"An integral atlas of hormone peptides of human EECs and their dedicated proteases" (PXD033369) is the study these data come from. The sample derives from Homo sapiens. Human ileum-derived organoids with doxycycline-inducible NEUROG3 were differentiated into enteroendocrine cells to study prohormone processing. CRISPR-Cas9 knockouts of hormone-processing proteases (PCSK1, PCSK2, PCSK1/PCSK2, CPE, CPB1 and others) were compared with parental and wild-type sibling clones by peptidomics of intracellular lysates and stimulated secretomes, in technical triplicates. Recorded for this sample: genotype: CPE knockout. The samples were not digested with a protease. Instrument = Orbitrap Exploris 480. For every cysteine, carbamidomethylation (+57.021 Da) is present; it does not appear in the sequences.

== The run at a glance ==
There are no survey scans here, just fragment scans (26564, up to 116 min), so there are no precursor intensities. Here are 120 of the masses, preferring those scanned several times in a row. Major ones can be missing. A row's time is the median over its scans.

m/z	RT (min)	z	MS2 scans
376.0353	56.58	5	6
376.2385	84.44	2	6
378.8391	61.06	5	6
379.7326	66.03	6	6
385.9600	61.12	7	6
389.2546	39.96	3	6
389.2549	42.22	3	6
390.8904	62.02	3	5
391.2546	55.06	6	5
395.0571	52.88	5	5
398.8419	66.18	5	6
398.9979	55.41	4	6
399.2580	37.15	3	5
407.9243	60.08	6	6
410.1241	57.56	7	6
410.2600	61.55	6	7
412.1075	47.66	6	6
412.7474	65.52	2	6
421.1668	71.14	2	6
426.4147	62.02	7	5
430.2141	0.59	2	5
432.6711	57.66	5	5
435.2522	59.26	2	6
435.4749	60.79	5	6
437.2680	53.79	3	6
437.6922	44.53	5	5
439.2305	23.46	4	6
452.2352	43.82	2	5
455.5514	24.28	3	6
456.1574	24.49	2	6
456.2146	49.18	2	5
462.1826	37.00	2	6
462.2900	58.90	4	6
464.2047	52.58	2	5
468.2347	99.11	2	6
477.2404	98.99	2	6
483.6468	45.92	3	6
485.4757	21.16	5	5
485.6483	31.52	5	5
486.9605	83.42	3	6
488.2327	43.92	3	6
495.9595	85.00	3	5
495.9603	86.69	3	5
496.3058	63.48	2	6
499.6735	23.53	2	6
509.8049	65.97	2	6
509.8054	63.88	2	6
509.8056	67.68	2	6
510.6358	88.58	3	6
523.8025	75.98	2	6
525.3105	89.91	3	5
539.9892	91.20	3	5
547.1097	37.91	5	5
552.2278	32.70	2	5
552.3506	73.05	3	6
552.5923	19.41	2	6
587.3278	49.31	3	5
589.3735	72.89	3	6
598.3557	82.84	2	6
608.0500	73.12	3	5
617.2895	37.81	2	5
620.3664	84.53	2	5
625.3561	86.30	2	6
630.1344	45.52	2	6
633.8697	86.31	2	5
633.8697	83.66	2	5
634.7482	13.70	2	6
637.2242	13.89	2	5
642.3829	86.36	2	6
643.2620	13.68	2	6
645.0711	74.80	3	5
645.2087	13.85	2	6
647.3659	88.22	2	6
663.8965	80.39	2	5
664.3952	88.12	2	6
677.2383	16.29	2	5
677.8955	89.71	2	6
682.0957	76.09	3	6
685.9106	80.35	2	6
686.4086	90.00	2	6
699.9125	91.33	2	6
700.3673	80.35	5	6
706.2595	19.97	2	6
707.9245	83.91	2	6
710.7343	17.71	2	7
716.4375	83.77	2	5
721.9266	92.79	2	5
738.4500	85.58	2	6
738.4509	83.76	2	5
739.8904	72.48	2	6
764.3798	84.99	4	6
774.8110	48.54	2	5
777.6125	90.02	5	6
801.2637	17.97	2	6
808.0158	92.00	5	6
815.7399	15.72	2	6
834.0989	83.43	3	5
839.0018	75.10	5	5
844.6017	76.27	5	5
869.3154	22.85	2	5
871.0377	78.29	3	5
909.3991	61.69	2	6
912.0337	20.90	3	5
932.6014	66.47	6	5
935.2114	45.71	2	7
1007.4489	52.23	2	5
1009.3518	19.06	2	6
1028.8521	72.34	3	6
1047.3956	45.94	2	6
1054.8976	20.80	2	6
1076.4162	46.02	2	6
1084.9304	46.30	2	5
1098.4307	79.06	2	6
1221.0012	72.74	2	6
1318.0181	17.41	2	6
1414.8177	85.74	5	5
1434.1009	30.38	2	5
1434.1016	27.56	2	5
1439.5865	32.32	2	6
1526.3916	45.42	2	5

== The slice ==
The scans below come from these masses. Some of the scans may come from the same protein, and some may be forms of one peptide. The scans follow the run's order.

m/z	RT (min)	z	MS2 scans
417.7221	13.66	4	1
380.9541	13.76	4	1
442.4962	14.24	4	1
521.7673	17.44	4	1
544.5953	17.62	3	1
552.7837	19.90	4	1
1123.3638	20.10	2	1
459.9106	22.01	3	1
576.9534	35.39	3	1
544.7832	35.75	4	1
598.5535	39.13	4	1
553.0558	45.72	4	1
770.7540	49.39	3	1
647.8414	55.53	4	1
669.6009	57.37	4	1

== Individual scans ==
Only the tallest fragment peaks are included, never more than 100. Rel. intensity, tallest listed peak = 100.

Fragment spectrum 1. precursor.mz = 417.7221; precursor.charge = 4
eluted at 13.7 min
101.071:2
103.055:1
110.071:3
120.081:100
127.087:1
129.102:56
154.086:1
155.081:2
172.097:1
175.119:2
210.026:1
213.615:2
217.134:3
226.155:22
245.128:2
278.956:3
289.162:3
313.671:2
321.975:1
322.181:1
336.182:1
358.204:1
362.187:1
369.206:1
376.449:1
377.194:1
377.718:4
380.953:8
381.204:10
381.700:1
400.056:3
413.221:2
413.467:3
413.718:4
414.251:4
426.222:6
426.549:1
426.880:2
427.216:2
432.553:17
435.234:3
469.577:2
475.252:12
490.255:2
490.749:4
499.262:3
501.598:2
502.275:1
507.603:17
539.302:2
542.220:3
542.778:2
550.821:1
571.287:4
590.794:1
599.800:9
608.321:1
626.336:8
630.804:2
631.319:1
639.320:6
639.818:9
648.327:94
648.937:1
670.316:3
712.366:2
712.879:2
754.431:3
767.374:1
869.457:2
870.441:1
Likeliest peptide: FPKPGGSQDKSLHNR
P(correct): 0.99
Annotated peaks: 120.081 Imm-F, 648.327 y12++, 226.155 PK internal, 432.553 y12+++, 507.603 y14+++, 475.252 y13+++, 381.204 y14++++ iso1, 599.800 y11++, 639.818 y12-NH3++, 380.953 y14++++, 626.336 y5, 426.222 y3, 639.320 y12-H2O++, 571.287 y10++, 377.718 y6++, 413.718 prec-NH3++++ iso1, 490.749 y8-NH3++, 413.467 prec-NH3++++, 542.220 PGGSQD internal, 435.234 y7++, 499.262 y8++, 754.431 y6, 217.134 a2, 289.162 y2, 110.071 Imm-H, 175.119 y1, 869.457 y7, 413.221 prec-H2O++++, 539.302 y4, 213.615 y3++, 712.366 y13++, 542.778 y9++, 313.671 y5++, 245.128 b2, 490.255 y8-H2O++, 101.071 Imm-Q, 155.081 PG internal, 608.321 y5-H2O, 127.087 PG-CO internal, 377.194 b11+++, 369.206 y6-NH3++, 336.182 b7++, 590.794 y11-H2O++, 362.187 y9+++

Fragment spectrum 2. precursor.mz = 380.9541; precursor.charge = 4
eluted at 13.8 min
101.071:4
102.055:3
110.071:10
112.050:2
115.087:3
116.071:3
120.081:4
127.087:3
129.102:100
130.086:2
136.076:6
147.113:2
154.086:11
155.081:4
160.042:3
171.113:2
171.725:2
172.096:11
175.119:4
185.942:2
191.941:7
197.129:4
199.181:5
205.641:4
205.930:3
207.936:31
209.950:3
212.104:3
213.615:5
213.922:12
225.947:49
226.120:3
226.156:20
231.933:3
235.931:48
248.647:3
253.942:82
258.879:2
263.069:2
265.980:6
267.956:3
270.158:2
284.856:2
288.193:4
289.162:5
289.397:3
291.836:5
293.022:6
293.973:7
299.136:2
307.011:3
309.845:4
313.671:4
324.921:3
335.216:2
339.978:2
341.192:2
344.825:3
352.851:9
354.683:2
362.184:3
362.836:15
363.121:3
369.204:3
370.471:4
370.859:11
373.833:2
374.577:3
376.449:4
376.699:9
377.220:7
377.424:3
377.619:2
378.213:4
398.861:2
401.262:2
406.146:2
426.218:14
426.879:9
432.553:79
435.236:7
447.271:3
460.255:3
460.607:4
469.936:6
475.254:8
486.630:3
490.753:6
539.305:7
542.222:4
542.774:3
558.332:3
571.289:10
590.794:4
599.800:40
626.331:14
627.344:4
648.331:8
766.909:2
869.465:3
Against scan 1, the neutral mass is about 147.07 Da lighter. Shared peaks include that scan's y7++, y9++, y9+++, y10++, y11++, y12++, y12+++ and y13+++.
Likeliest peptide: PKPGGSQDKSLHNR
P(correct): 0.99
Annotated peaks: 432.553 y12+++, 599.800 y11++, 226.156 b2, 426.218 y3, 626.331 y5, 571.289 y10++, 110.071 Imm-H, 376.699 prec-NH3++++, 475.254 y13+++, 648.331 y12++, 539.305 y4, 435.236 y7++, 490.753 y8-NH3++, 213.615 y3++, 289.162 y2, 175.119 y1, 590.794 y11-H2O++, 313.671 y5++, 542.222 PGGSQD internal, 376.449 prec-H2O++++, 101.071 Imm-Q, 212.104 PGG internal, 869.465 y7, 542.774 y9++, 362.184 y9+++, 369.204 y6-NH3++, 270.158 y4++, 299.136 PGGS internal

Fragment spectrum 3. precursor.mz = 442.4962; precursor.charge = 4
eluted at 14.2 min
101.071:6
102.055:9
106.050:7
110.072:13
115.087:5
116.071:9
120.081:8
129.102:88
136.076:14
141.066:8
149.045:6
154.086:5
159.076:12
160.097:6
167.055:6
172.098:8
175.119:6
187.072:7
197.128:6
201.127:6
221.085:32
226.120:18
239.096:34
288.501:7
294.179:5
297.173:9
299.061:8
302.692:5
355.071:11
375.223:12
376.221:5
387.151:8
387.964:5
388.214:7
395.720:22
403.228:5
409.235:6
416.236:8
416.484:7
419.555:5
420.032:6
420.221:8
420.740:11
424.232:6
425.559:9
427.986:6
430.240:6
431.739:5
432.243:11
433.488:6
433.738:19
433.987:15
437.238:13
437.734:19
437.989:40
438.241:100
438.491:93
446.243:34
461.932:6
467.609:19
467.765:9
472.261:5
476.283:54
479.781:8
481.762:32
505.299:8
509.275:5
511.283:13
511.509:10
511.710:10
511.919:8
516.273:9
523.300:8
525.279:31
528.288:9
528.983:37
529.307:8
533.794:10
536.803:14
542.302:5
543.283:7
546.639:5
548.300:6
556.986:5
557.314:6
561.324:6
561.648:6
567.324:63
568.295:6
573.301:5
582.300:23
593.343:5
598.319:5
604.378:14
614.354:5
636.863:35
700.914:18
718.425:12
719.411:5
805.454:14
Likeliest peptide: RRLSYNTASNKTRLS
P(correct): 0.99
Annotated peaks: 438.241 prec-NH3++++, 438.491 prec-NH3++++ iso1, 476.283 y4, 437.989 prec-H2O++++, 446.243 b7++, 481.762 b8++, 525.279 b9++, 582.300 b10++, 395.720 b6++, 437.734 b7-NH3++, 805.454 y7, 604.378 y5, 136.076 Imm-Y, 437.238 b7-H2O++, 718.425 y6, 516.273 b9-H2O++, 106.050 y1, 430.240 y8-NH3++, 403.228 y7++, 302.692 y5++, 294.179 y5-NH3++

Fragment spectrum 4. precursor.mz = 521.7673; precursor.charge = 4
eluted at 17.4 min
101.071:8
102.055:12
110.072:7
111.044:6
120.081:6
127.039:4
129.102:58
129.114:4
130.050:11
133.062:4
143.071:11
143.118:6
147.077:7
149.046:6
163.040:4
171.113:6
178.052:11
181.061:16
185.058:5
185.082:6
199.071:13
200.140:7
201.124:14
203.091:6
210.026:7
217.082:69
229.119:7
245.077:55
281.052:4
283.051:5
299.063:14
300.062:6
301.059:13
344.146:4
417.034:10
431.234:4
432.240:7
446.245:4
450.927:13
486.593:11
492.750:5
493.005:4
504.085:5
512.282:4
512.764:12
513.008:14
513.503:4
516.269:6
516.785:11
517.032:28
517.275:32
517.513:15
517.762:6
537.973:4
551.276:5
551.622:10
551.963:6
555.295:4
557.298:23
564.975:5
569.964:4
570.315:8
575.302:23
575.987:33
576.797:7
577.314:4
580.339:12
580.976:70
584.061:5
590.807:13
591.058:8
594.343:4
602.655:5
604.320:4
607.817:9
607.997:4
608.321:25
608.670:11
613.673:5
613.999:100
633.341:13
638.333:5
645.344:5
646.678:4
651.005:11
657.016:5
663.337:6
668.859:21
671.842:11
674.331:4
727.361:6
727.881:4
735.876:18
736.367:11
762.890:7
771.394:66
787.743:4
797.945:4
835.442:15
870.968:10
Likeliest peptide: DEVAKAQQLREEQQRQQ
P(correct): 0.99
Annotated peaks: 613.999 y15+++, 580.976 y14+++, 217.082 a2, 771.394 y12++, 245.077 b2, 557.298 y13+++, 735.876 y11++, 517.513 prec-NH3++++, 835.442 y13++, 201.124 EV-CO internal, 102.055 Imm-E, 130.050 y1-NH3, 671.842 y10++, 870.968 y14++, 607.817 y9++, 570.315 b10++, 101.071 Imm-Q, 200.140 AK internal, 229.119 EV internal, 147.077 y1, 143.118 VA-CO internal, 517.762 prec-NH3++++ iso1, 171.113 VA internal, 663.337 y10-NH3++, 727.361 y11-NH3++, 551.276 y8++, 657.016 y16+++, 129.114 Imm-R, 344.146 b3, 431.234 y3

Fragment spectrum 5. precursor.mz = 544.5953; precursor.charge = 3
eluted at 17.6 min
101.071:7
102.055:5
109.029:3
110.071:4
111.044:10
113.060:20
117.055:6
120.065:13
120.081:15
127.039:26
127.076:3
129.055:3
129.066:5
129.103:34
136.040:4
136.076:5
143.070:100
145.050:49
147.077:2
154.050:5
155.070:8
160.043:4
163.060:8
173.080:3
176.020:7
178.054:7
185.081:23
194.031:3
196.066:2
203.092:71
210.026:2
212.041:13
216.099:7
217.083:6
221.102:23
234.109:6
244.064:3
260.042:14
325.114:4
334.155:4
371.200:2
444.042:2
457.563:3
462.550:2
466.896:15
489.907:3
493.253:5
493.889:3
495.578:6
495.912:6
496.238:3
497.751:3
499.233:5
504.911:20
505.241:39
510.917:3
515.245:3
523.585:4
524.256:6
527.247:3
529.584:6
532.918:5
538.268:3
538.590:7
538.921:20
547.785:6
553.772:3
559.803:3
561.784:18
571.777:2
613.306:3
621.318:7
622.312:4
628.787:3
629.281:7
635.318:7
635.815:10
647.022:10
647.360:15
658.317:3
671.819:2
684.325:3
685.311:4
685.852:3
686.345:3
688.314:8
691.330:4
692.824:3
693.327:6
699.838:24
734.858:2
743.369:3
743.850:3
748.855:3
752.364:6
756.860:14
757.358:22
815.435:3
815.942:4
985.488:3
Likeliest peptide: GAKNCNAIRHFENT
P(correct): 0.98
Annotated peaks: 699.838 b12++, 757.358 b13++ iso1, 538.921 prec-NH3+++, 561.784 b10++, 120.081 b3-H2O++, 756.860 b13++, 120.065 y1, 635.815 b11++ iso1, 688.314 y11++, 635.318 b11++, 101.071 a2, 216.099 y2-H2O, 538.590 prec-H2O+++, 752.364 y12++, 234.109 y2, 217.083 y2-NH3, 493.253 b9++, 102.055 y1-H2O, 129.066 b2, 691.330 b12-NH3++, 110.071 Imm-H, 743.850 y12-NH3++, 371.200 b4

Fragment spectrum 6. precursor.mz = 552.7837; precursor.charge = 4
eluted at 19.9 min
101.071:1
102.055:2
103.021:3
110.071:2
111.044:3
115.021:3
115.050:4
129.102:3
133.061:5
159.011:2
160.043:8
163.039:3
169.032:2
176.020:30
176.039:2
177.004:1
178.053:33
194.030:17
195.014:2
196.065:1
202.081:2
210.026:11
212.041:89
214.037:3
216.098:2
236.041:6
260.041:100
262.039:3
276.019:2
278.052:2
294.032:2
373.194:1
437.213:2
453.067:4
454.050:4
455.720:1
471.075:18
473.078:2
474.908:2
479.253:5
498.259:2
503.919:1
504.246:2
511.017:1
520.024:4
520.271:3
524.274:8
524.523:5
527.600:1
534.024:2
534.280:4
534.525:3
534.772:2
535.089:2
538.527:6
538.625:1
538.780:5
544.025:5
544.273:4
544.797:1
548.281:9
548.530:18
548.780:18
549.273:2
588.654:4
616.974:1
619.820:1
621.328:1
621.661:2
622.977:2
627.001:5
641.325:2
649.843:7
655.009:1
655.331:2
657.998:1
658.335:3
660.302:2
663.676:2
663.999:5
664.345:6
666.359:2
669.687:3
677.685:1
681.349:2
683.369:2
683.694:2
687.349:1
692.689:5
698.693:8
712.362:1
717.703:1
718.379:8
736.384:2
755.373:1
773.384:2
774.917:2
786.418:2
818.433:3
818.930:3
Likeliest peptide: GGSQDKSLHNRELSAERPLN
P(correct): 0.99
Annotated peaks: 548.530 prec-NH3++++, 548.780 prec-NH3++++ iso1, 548.281 prec-H2O++++, 524.274 y18++++, 718.379 y12++, 698.693 y18+++, 649.843 y11++, 538.527 y19++++, 133.061 y1, 692.689 b19+++, 538.780 y19++++ iso1, 627.001 y16+++, 524.523 y18++++ iso1, 479.253 y12+++, 588.654 y15+++, 115.050 b2, 818.930 y14++ iso1, 669.687 y17+++, 818.433 y14++, 110.071 Imm-H, 641.325 y11-NH3++, 660.302 b7, 774.917 y13++, 773.384 b8, 786.418 y7, 474.908 b13+++, 102.055 Imm-E, 437.213 b12+++, 202.081 b3, 655.009 b18+++, 755.373 b14++, 503.919 b14+++, 717.703 y19+++, 455.720 b9++, 101.071 Imm-Q, 527.600 b15+++

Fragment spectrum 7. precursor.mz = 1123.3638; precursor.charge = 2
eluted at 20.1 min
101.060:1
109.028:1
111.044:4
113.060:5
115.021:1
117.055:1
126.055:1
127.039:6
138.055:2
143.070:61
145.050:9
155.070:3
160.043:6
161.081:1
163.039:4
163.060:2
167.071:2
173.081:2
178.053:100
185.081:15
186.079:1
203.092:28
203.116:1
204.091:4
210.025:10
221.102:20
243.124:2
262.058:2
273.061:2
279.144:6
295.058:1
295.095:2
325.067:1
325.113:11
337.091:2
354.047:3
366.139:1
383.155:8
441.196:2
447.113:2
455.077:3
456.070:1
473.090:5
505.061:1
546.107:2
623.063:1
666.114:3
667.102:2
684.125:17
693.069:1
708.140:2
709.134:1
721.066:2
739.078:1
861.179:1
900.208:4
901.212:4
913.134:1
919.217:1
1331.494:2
Likeliest peptide: no confident match

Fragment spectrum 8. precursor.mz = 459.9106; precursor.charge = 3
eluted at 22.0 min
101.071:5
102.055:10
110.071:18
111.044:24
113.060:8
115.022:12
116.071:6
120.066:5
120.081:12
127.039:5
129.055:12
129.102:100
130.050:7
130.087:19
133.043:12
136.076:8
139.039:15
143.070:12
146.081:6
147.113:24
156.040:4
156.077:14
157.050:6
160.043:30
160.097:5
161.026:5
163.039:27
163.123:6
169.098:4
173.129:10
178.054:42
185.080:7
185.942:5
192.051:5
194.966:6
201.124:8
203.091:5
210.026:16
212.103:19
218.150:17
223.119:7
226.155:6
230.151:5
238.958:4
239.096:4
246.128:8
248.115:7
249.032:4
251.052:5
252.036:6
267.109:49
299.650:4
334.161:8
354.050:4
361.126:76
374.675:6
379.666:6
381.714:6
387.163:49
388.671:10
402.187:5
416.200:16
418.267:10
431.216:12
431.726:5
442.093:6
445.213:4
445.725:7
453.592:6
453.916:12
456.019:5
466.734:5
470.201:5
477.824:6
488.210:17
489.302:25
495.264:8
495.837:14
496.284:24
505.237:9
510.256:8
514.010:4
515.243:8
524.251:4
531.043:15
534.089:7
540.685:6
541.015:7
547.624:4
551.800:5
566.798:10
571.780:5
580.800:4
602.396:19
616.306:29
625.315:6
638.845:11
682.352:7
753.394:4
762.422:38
Likeliest peptide: RDDTKCLASIAK
P(correct): 0.99
Annotated peaks: 129.102 y1-H2O, 387.163 b3, 762.422 y7, 616.306 b5, 489.302 y5, 147.113 y1, 496.284 y9++, 602.396 y6, 130.087 y1-NH3, 488.210 b4, 218.150 y2, 133.043 Imm-C(cam), 418.267 y4, 388.671 b6++, 201.124 y2-NH3, 515.243 b9-H2O++, 185.080 b3-H2O++, 381.714 y7++, 379.666 b6-H2O++, 470.201 b4-H2O, 571.780 b10-H2O++, 445.213 b7++, 524.251 b9++, 299.650 b5-H2O++

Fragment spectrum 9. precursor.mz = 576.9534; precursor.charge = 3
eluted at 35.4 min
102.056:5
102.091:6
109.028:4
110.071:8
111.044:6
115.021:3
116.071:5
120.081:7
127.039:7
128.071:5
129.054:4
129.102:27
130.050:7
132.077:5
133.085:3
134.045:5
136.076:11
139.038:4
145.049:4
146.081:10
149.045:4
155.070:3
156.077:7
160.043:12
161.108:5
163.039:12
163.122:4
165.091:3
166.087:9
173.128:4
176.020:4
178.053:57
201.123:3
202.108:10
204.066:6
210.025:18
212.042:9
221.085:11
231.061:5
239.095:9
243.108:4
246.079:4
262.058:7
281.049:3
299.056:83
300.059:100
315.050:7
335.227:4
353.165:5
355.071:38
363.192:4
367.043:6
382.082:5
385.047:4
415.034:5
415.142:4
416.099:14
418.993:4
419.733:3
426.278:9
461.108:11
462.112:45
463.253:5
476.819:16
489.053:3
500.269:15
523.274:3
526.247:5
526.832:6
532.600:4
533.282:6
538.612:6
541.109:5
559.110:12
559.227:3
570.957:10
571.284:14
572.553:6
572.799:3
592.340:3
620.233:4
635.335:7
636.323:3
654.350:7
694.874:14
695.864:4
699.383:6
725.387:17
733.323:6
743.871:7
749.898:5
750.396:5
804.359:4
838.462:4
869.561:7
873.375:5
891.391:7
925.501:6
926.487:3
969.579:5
Likeliest peptide: DDTKCLASIAKKTYD
P(correct): 0.90
Annotated peaks: 725.387 y6, 500.269 y13+++, 571.284 prec-NH3+++, 136.076 Imm-Y, 570.957 prec-H2O+++, 891.391 b8, 635.335 y11++, 654.350 y5, 925.501 y8, 699.383 y12++, 538.612 y14+++, 733.323 b6, 750.396 y13++ iso1, 749.898 y13++, 463.253 y8++, 873.375 b8-H2O, 231.061 b2, 526.247 y4, 134.045 y1, 804.359 b7, 363.192 y6++, 620.233 b5, 838.462 y7, 419.733 y7++, 636.323 y5-H2O

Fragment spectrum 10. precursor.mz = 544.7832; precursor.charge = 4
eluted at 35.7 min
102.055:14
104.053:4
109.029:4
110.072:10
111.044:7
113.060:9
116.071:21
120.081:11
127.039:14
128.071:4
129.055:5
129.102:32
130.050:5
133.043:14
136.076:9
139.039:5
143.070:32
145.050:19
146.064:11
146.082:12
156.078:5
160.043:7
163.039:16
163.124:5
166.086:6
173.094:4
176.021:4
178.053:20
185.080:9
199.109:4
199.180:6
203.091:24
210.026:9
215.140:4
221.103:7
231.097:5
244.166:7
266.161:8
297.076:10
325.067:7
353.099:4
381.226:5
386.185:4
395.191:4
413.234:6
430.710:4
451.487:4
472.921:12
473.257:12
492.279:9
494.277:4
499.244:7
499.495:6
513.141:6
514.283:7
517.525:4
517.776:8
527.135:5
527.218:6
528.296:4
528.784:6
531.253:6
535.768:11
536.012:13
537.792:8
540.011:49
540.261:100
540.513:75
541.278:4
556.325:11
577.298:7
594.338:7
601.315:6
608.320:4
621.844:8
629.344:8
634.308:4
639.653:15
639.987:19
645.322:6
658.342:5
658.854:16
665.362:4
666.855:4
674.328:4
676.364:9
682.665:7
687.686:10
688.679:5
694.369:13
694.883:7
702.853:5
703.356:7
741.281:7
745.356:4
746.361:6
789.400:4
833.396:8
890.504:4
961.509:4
Likeliest peptide: LRQCSTSKLLEACTFHKP
P(correct): 0.99
Annotated peaks: 116.071 y1, 658.854 b11++, 102.055 Imm-E, 133.043 Imm-C(cam), 694.369 b12++, 120.081 Imm-F, 687.686 b17+++, 110.072 Imm-H, 629.344 y5, 537.792 b9++, 833.396 b7, 514.283 TFHK internal, 244.166 y2, 594.338 b10++, 746.361 b6, 528.784 b9-H2O++, 413.234 FHK internal, 645.322 b5, 381.226 y3, 608.320 y10++, 430.710 y7++, 528.296 y4, 386.185 y6-H2O++, 395.191 y6++

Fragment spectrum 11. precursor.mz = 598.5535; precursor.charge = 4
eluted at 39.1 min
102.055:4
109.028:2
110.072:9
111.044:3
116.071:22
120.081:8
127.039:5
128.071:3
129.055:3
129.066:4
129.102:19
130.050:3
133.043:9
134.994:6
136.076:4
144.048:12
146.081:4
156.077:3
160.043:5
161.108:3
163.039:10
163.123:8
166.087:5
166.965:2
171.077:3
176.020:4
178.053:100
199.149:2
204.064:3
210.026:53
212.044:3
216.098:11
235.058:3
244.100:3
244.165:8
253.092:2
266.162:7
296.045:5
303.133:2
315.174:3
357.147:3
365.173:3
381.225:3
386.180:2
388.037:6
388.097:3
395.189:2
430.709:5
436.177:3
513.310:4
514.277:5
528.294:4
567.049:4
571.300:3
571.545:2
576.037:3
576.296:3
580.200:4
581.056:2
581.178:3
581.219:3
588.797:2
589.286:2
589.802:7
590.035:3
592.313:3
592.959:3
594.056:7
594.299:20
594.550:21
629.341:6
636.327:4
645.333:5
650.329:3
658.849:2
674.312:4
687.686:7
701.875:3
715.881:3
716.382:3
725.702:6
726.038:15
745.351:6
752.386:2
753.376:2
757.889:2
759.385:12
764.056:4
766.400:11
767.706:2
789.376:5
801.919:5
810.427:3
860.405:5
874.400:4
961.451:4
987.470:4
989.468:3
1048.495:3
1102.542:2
Against scan 10, the neutral mass is about 215.08 Da heavier. Recurring here: scan 10's y1, y2, y3, y4, y5 and y6++. Shifted by that mass, divided by the ion's charge: scan 10's b5 to 860.405 (b7 here), b6 to 961.451 (b8 here), b7 to 1048.495 (b9 here), b9++ to 645.333 (b11++ here), b10++ to 701.875 (b12++ here).
Likeliest peptide: TNLRQCSTSKLLEACTFHKP
P(correct): 0.99
Annotated peaks: 116.071 y1, 594.550 prec-NH3++++ iso1, 594.299 prec-NH3++++, 726.038 y18+++, 759.385 b19+++, 766.400 b13++, 216.098 b2, 110.072 Imm-H, 133.043 Imm-C(cam), 244.165 y2, 120.081 Imm-F, 594.056 prec-H2O++++, 629.341 y5, 801.919 b14++, 430.709 b7++, 860.405 b7, 645.333 b11++, 789.376 y6, 514.277 TFHK internal, 102.055 Imm-E, 764.056 y19+++, 636.327 b11-H2O++, 961.451 b8, 528.294 y4, 1048.495 b9, 716.382 y12++ iso1, 381.225 y3, 701.875 b12++, 715.881 y12++, 315.174 y5++, 395.189 y6++, 588.797 b10++, 386.180 y6-H2O++, 757.889 b13-NH3++, 1102.542 y9

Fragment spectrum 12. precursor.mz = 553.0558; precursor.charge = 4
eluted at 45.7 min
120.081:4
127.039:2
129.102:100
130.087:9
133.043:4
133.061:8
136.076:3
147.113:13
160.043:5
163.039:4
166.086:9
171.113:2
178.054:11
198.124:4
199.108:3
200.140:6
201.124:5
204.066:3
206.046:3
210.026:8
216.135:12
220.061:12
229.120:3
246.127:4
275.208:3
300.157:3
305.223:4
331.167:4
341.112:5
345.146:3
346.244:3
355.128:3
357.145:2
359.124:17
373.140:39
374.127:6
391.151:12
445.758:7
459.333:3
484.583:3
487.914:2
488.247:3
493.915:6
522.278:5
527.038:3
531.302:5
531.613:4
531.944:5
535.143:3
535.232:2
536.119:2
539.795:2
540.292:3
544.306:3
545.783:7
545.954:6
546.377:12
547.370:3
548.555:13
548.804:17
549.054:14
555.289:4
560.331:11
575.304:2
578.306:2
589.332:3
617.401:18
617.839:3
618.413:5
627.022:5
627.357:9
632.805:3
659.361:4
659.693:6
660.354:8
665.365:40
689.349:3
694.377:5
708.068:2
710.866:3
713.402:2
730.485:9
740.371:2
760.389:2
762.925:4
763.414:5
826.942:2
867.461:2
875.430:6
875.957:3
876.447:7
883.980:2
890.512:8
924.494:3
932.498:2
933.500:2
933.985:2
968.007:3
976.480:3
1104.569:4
Likeliest peptide: SKDLLFRDDTKCLASIAKK
P(correct): 0.99
Annotated peaks: 129.102 y1-H2O, 665.365 y17+++, 617.401 y6, 548.804 prec-NH3++++, 549.054 prec-NH3++++ iso1, 147.113 y1, 548.555 prec-H2O++++, 216.135 b2, 560.331 y10++, 730.485 y7, 166.086 b3++, 627.357 y16+++ iso1, 130.087 y1-NH3, 890.512 y8, 660.354 b11++, 545.783 b9++, 445.758 y8++, 493.915 b12+++, 531.944 b13+++ iso1, 627.022 y16+++, 531.302 y18++++, 331.167 b3, 555.289 b14+++, 120.081 Imm-F, 198.124 b2-H2O, 133.043 Imm-C(cam), 531.613 b13+++, 346.244 y3, 589.332 y15+++, 968.007 b17++, 275.208 y2, 199.108 b2-NH3, 617.839 y11++, 875.957 b15++, 459.333 y4, 740.371 b12++, 708.068 y18+++, 826.942 y14++, 932.498 b16++

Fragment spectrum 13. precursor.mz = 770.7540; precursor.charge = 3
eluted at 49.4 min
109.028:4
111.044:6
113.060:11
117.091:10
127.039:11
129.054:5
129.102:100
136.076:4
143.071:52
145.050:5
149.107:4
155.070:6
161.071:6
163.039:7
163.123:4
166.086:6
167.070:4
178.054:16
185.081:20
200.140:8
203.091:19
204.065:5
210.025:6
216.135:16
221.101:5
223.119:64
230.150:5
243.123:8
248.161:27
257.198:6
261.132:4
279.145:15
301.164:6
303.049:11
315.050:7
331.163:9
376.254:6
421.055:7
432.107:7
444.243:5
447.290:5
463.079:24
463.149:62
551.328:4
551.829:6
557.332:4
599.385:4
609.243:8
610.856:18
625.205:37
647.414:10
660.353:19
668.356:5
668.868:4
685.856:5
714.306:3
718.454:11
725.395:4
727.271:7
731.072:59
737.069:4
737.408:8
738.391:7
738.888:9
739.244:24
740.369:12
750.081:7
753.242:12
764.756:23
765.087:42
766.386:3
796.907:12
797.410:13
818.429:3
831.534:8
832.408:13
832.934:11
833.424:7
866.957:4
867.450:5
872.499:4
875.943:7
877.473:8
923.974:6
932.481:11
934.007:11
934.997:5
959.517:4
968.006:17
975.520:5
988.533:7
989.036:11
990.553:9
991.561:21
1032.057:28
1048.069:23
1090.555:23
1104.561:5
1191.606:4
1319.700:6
Relative to scan 12, the neutral mass is about 101.05 Da heavier. The peaks in common include that scan's b2, b3, b3++, b11++, b12++, b15++, b16++ and b17++. Moved by the same mass: that scan's y1 to 248.161 (y2 here), y2 to 376.254 (y3 here), y3 to 447.290 (y4 here), y6 to 718.454 (y7 here), y7 to 831.534 (y8 here).
Likeliest peptide: SKDLLFRDDTKCLASIAKKT
P(correct): 0.99
Annotated peaks: 765.087 prec-NH3+++, 1032.057 b18++, 248.161 y2, 764.756 prec-H2O+++, 1048.069 y18++, 1090.555 b9, 991.561 y9, 660.353 b11++, 610.856 y11++, 968.006 b17++, 216.135 b2, 797.410 b13++ iso1, 740.369 b12++, 796.907 b13++, 932.481 b16++, 718.454 y7, 934.007 y16++, 647.414 y6, 990.553 y17++, 331.163 b3, 877.473 y15++, 831.534 y8, 875.943 b15++, 923.974 b16-NH3++, 1319.700 b11, 166.086 b3++, 376.254 y3, 551.829 y10-NH3++, 447.290 y4, 230.150 y2-H2O, 975.520 b8, 444.243 b4, 1191.606 b10, 551.328 y10-H2O++, 557.332 b5

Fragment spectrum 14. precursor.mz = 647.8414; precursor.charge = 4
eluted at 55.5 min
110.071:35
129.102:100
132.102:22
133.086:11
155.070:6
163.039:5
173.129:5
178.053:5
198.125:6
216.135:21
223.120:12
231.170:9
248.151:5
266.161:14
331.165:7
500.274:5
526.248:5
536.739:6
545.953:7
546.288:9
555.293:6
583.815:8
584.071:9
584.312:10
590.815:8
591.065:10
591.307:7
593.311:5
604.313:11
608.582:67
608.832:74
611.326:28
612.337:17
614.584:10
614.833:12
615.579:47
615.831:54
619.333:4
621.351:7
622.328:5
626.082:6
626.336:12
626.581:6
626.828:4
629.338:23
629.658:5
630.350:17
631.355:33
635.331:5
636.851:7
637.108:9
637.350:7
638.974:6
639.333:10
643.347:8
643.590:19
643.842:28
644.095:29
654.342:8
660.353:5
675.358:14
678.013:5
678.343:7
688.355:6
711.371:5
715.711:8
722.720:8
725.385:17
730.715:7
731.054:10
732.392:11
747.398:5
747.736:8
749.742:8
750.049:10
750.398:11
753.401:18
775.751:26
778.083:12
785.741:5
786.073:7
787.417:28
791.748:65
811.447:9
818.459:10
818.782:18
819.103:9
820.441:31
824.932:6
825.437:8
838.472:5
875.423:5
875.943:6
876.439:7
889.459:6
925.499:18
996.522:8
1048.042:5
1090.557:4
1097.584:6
Relative to scan 13, this peptide measures about 278.10 Da heavier. Shared peaks include scan 13's b2, b3, b9, b11++ and b15++. Moved by the same mass: that scan's y2 to 526.248 (y4 here), y3 to 654.342 (y5 here), y4 to 725.385 (y6 here), y6 to 925.499 (y8 here).
Likeliest peptide: SKDLLFRDDTKCLASIAKKTYD
P(correct): 0.99
Annotated peaks: 791.748 y20+++, 820.441 y7-H2O, 644.095 prec-NH3++++ iso2, 643.842 prec-NH3++++ iso1, 216.135 b2, 643.590 prec-NH3++++, 925.499 y8, 753.401 y19+++, 725.385 y6, 626.336 y11-H2O++, 731.054 b19+++, 819.103 b21+++, 654.342 y5, 643.347 prec-H2O++++, 715.711 y18+++, 996.522 y9, 876.439 b15++ iso1, 678.343 y17+++ iso1, 331.165 b3, 555.293 b14+++, 875.943 b15++, 198.125 b2-H2O, 626.082 y21++++, 660.353 b11++, 838.472 y7, 500.274 y13+++, 678.013 y17+++, 635.331 y11++, 526.248 y4, 626.828 y11-NH3++, 1090.557 b9

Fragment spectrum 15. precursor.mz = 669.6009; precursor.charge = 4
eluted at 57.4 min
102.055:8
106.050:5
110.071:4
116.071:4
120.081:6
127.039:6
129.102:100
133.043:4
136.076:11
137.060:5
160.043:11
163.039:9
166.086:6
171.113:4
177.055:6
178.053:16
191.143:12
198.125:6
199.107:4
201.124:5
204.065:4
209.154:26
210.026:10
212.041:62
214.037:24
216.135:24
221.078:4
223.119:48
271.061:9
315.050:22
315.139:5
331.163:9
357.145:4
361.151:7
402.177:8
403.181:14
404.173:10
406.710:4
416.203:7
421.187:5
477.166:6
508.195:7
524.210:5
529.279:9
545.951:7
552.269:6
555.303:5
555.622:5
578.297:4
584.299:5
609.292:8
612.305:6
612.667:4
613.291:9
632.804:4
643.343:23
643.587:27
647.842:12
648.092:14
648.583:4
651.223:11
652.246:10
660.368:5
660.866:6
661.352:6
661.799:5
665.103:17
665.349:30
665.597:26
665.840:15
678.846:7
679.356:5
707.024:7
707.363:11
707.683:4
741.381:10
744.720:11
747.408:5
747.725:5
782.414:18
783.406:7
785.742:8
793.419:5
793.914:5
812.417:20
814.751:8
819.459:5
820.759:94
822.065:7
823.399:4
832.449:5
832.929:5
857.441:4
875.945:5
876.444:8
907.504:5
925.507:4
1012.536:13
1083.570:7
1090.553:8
Against scan 14, the neutral mass is about 87.04 Da heavier. Shared peaks include scan 14's b2, b3, b9 and b15++. Shifted by that mass, divided by the ion's charge: scan 14's b14+++ to 584.299 (b15+++ here), y4 to 613.291 (y5 here), y5 to 741.381 (y6 here), y6 to 812.417 (y7 here), y7 to 925.507 (y8 here).
Likeliest peptide: SKDLLFRDDTKCLASIAKKTYDS
P(correct): 0.99
Annotated peaks: 820.759 y21+++, 665.349 prec-NH3++++, 665.597 prec-NH3++++ iso1, 216.135 b2, 812.417 y7, 782.414 y20+++, 665.103 prec-H2O++++, 648.092 y22++++ iso1, 1012.536 y9, 647.842 y22++++, 744.720 y19+++, 707.363 y18+++ iso1, 136.076 Imm-Y, 741.381 y6, 529.279 y14+++, 613.291 y5, 331.163 b3, 1090.553 b9, 876.444 b15++ iso1, 678.846 y12++, 707.024 y18+++, 1083.570 y10, 166.086 b3++, 120.081 Imm-F, 198.125 b2-H2O, 793.914 y14++ iso1, 584.299 b15+++, 106.050 y1, 793.419 y14++, 875.945 b15++, 907.504 y8-H2O, 199.107 b2-NH3, 221.078 y2, 857.441 b22+++, 925.507 y8, 406.710 y7++, 133.043 Imm-C(cam)

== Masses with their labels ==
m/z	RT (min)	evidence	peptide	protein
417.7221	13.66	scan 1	FPKPGGSQDKSLHNR	SCG3
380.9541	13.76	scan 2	PKPGGSQDKSLHNR	SCG3
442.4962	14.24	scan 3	RRLSYNTASNKTRLS	RPL34
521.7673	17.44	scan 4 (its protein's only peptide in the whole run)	DEVAKAQQLREEQQRQQ	PLEC (rests on one peptide)
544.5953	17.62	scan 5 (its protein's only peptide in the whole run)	GAKNCNAIRHFENT	ITM2C (rests on one peptide)
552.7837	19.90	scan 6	GGSQDKSLHNRELSAERPLN	SCG3
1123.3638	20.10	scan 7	no label	-
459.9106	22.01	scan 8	RDDTKCLASIAK	TF of Bos taurus, a contaminant
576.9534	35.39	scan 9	DDTKCLASIAKKTYD	TF of Bos taurus, a contaminant
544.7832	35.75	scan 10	LRQCSTSKLLEACTFHKP	TF of Bos taurus, a contaminant
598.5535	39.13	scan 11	TNLRQCSTSKLLEACTFHKP	TF of Bos taurus, a contaminant
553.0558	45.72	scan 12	SKDLLFRDDTKCLASIAKK	TF of Bos taurus, a contaminant
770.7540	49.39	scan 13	SKDLLFRDDTKCLASIAKKT	TF of Bos taurus, a contaminant
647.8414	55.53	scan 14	SKDLLFRDDTKCLASIAKKTYD	TF of Bos taurus, a contaminant
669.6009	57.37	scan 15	SKDLLFRDDTKCLASIAKKTYDS	TF of Bos taurus, a contaminant

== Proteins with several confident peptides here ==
- Scans 1, 2 and 6: 3 peptides of Secretogranin-3 (SCG3, Q8WXD2). These scans cover residues 20-43 of its 468 residues.
- Scans 8, 9, 10, 11, 12, 13, 14 and 15: 8 peptides of Serotransferrin (TF, Q29443, Bos taurus), a common contaminant. These scans cover residues 652-674 and 685-704 of its 704 residues.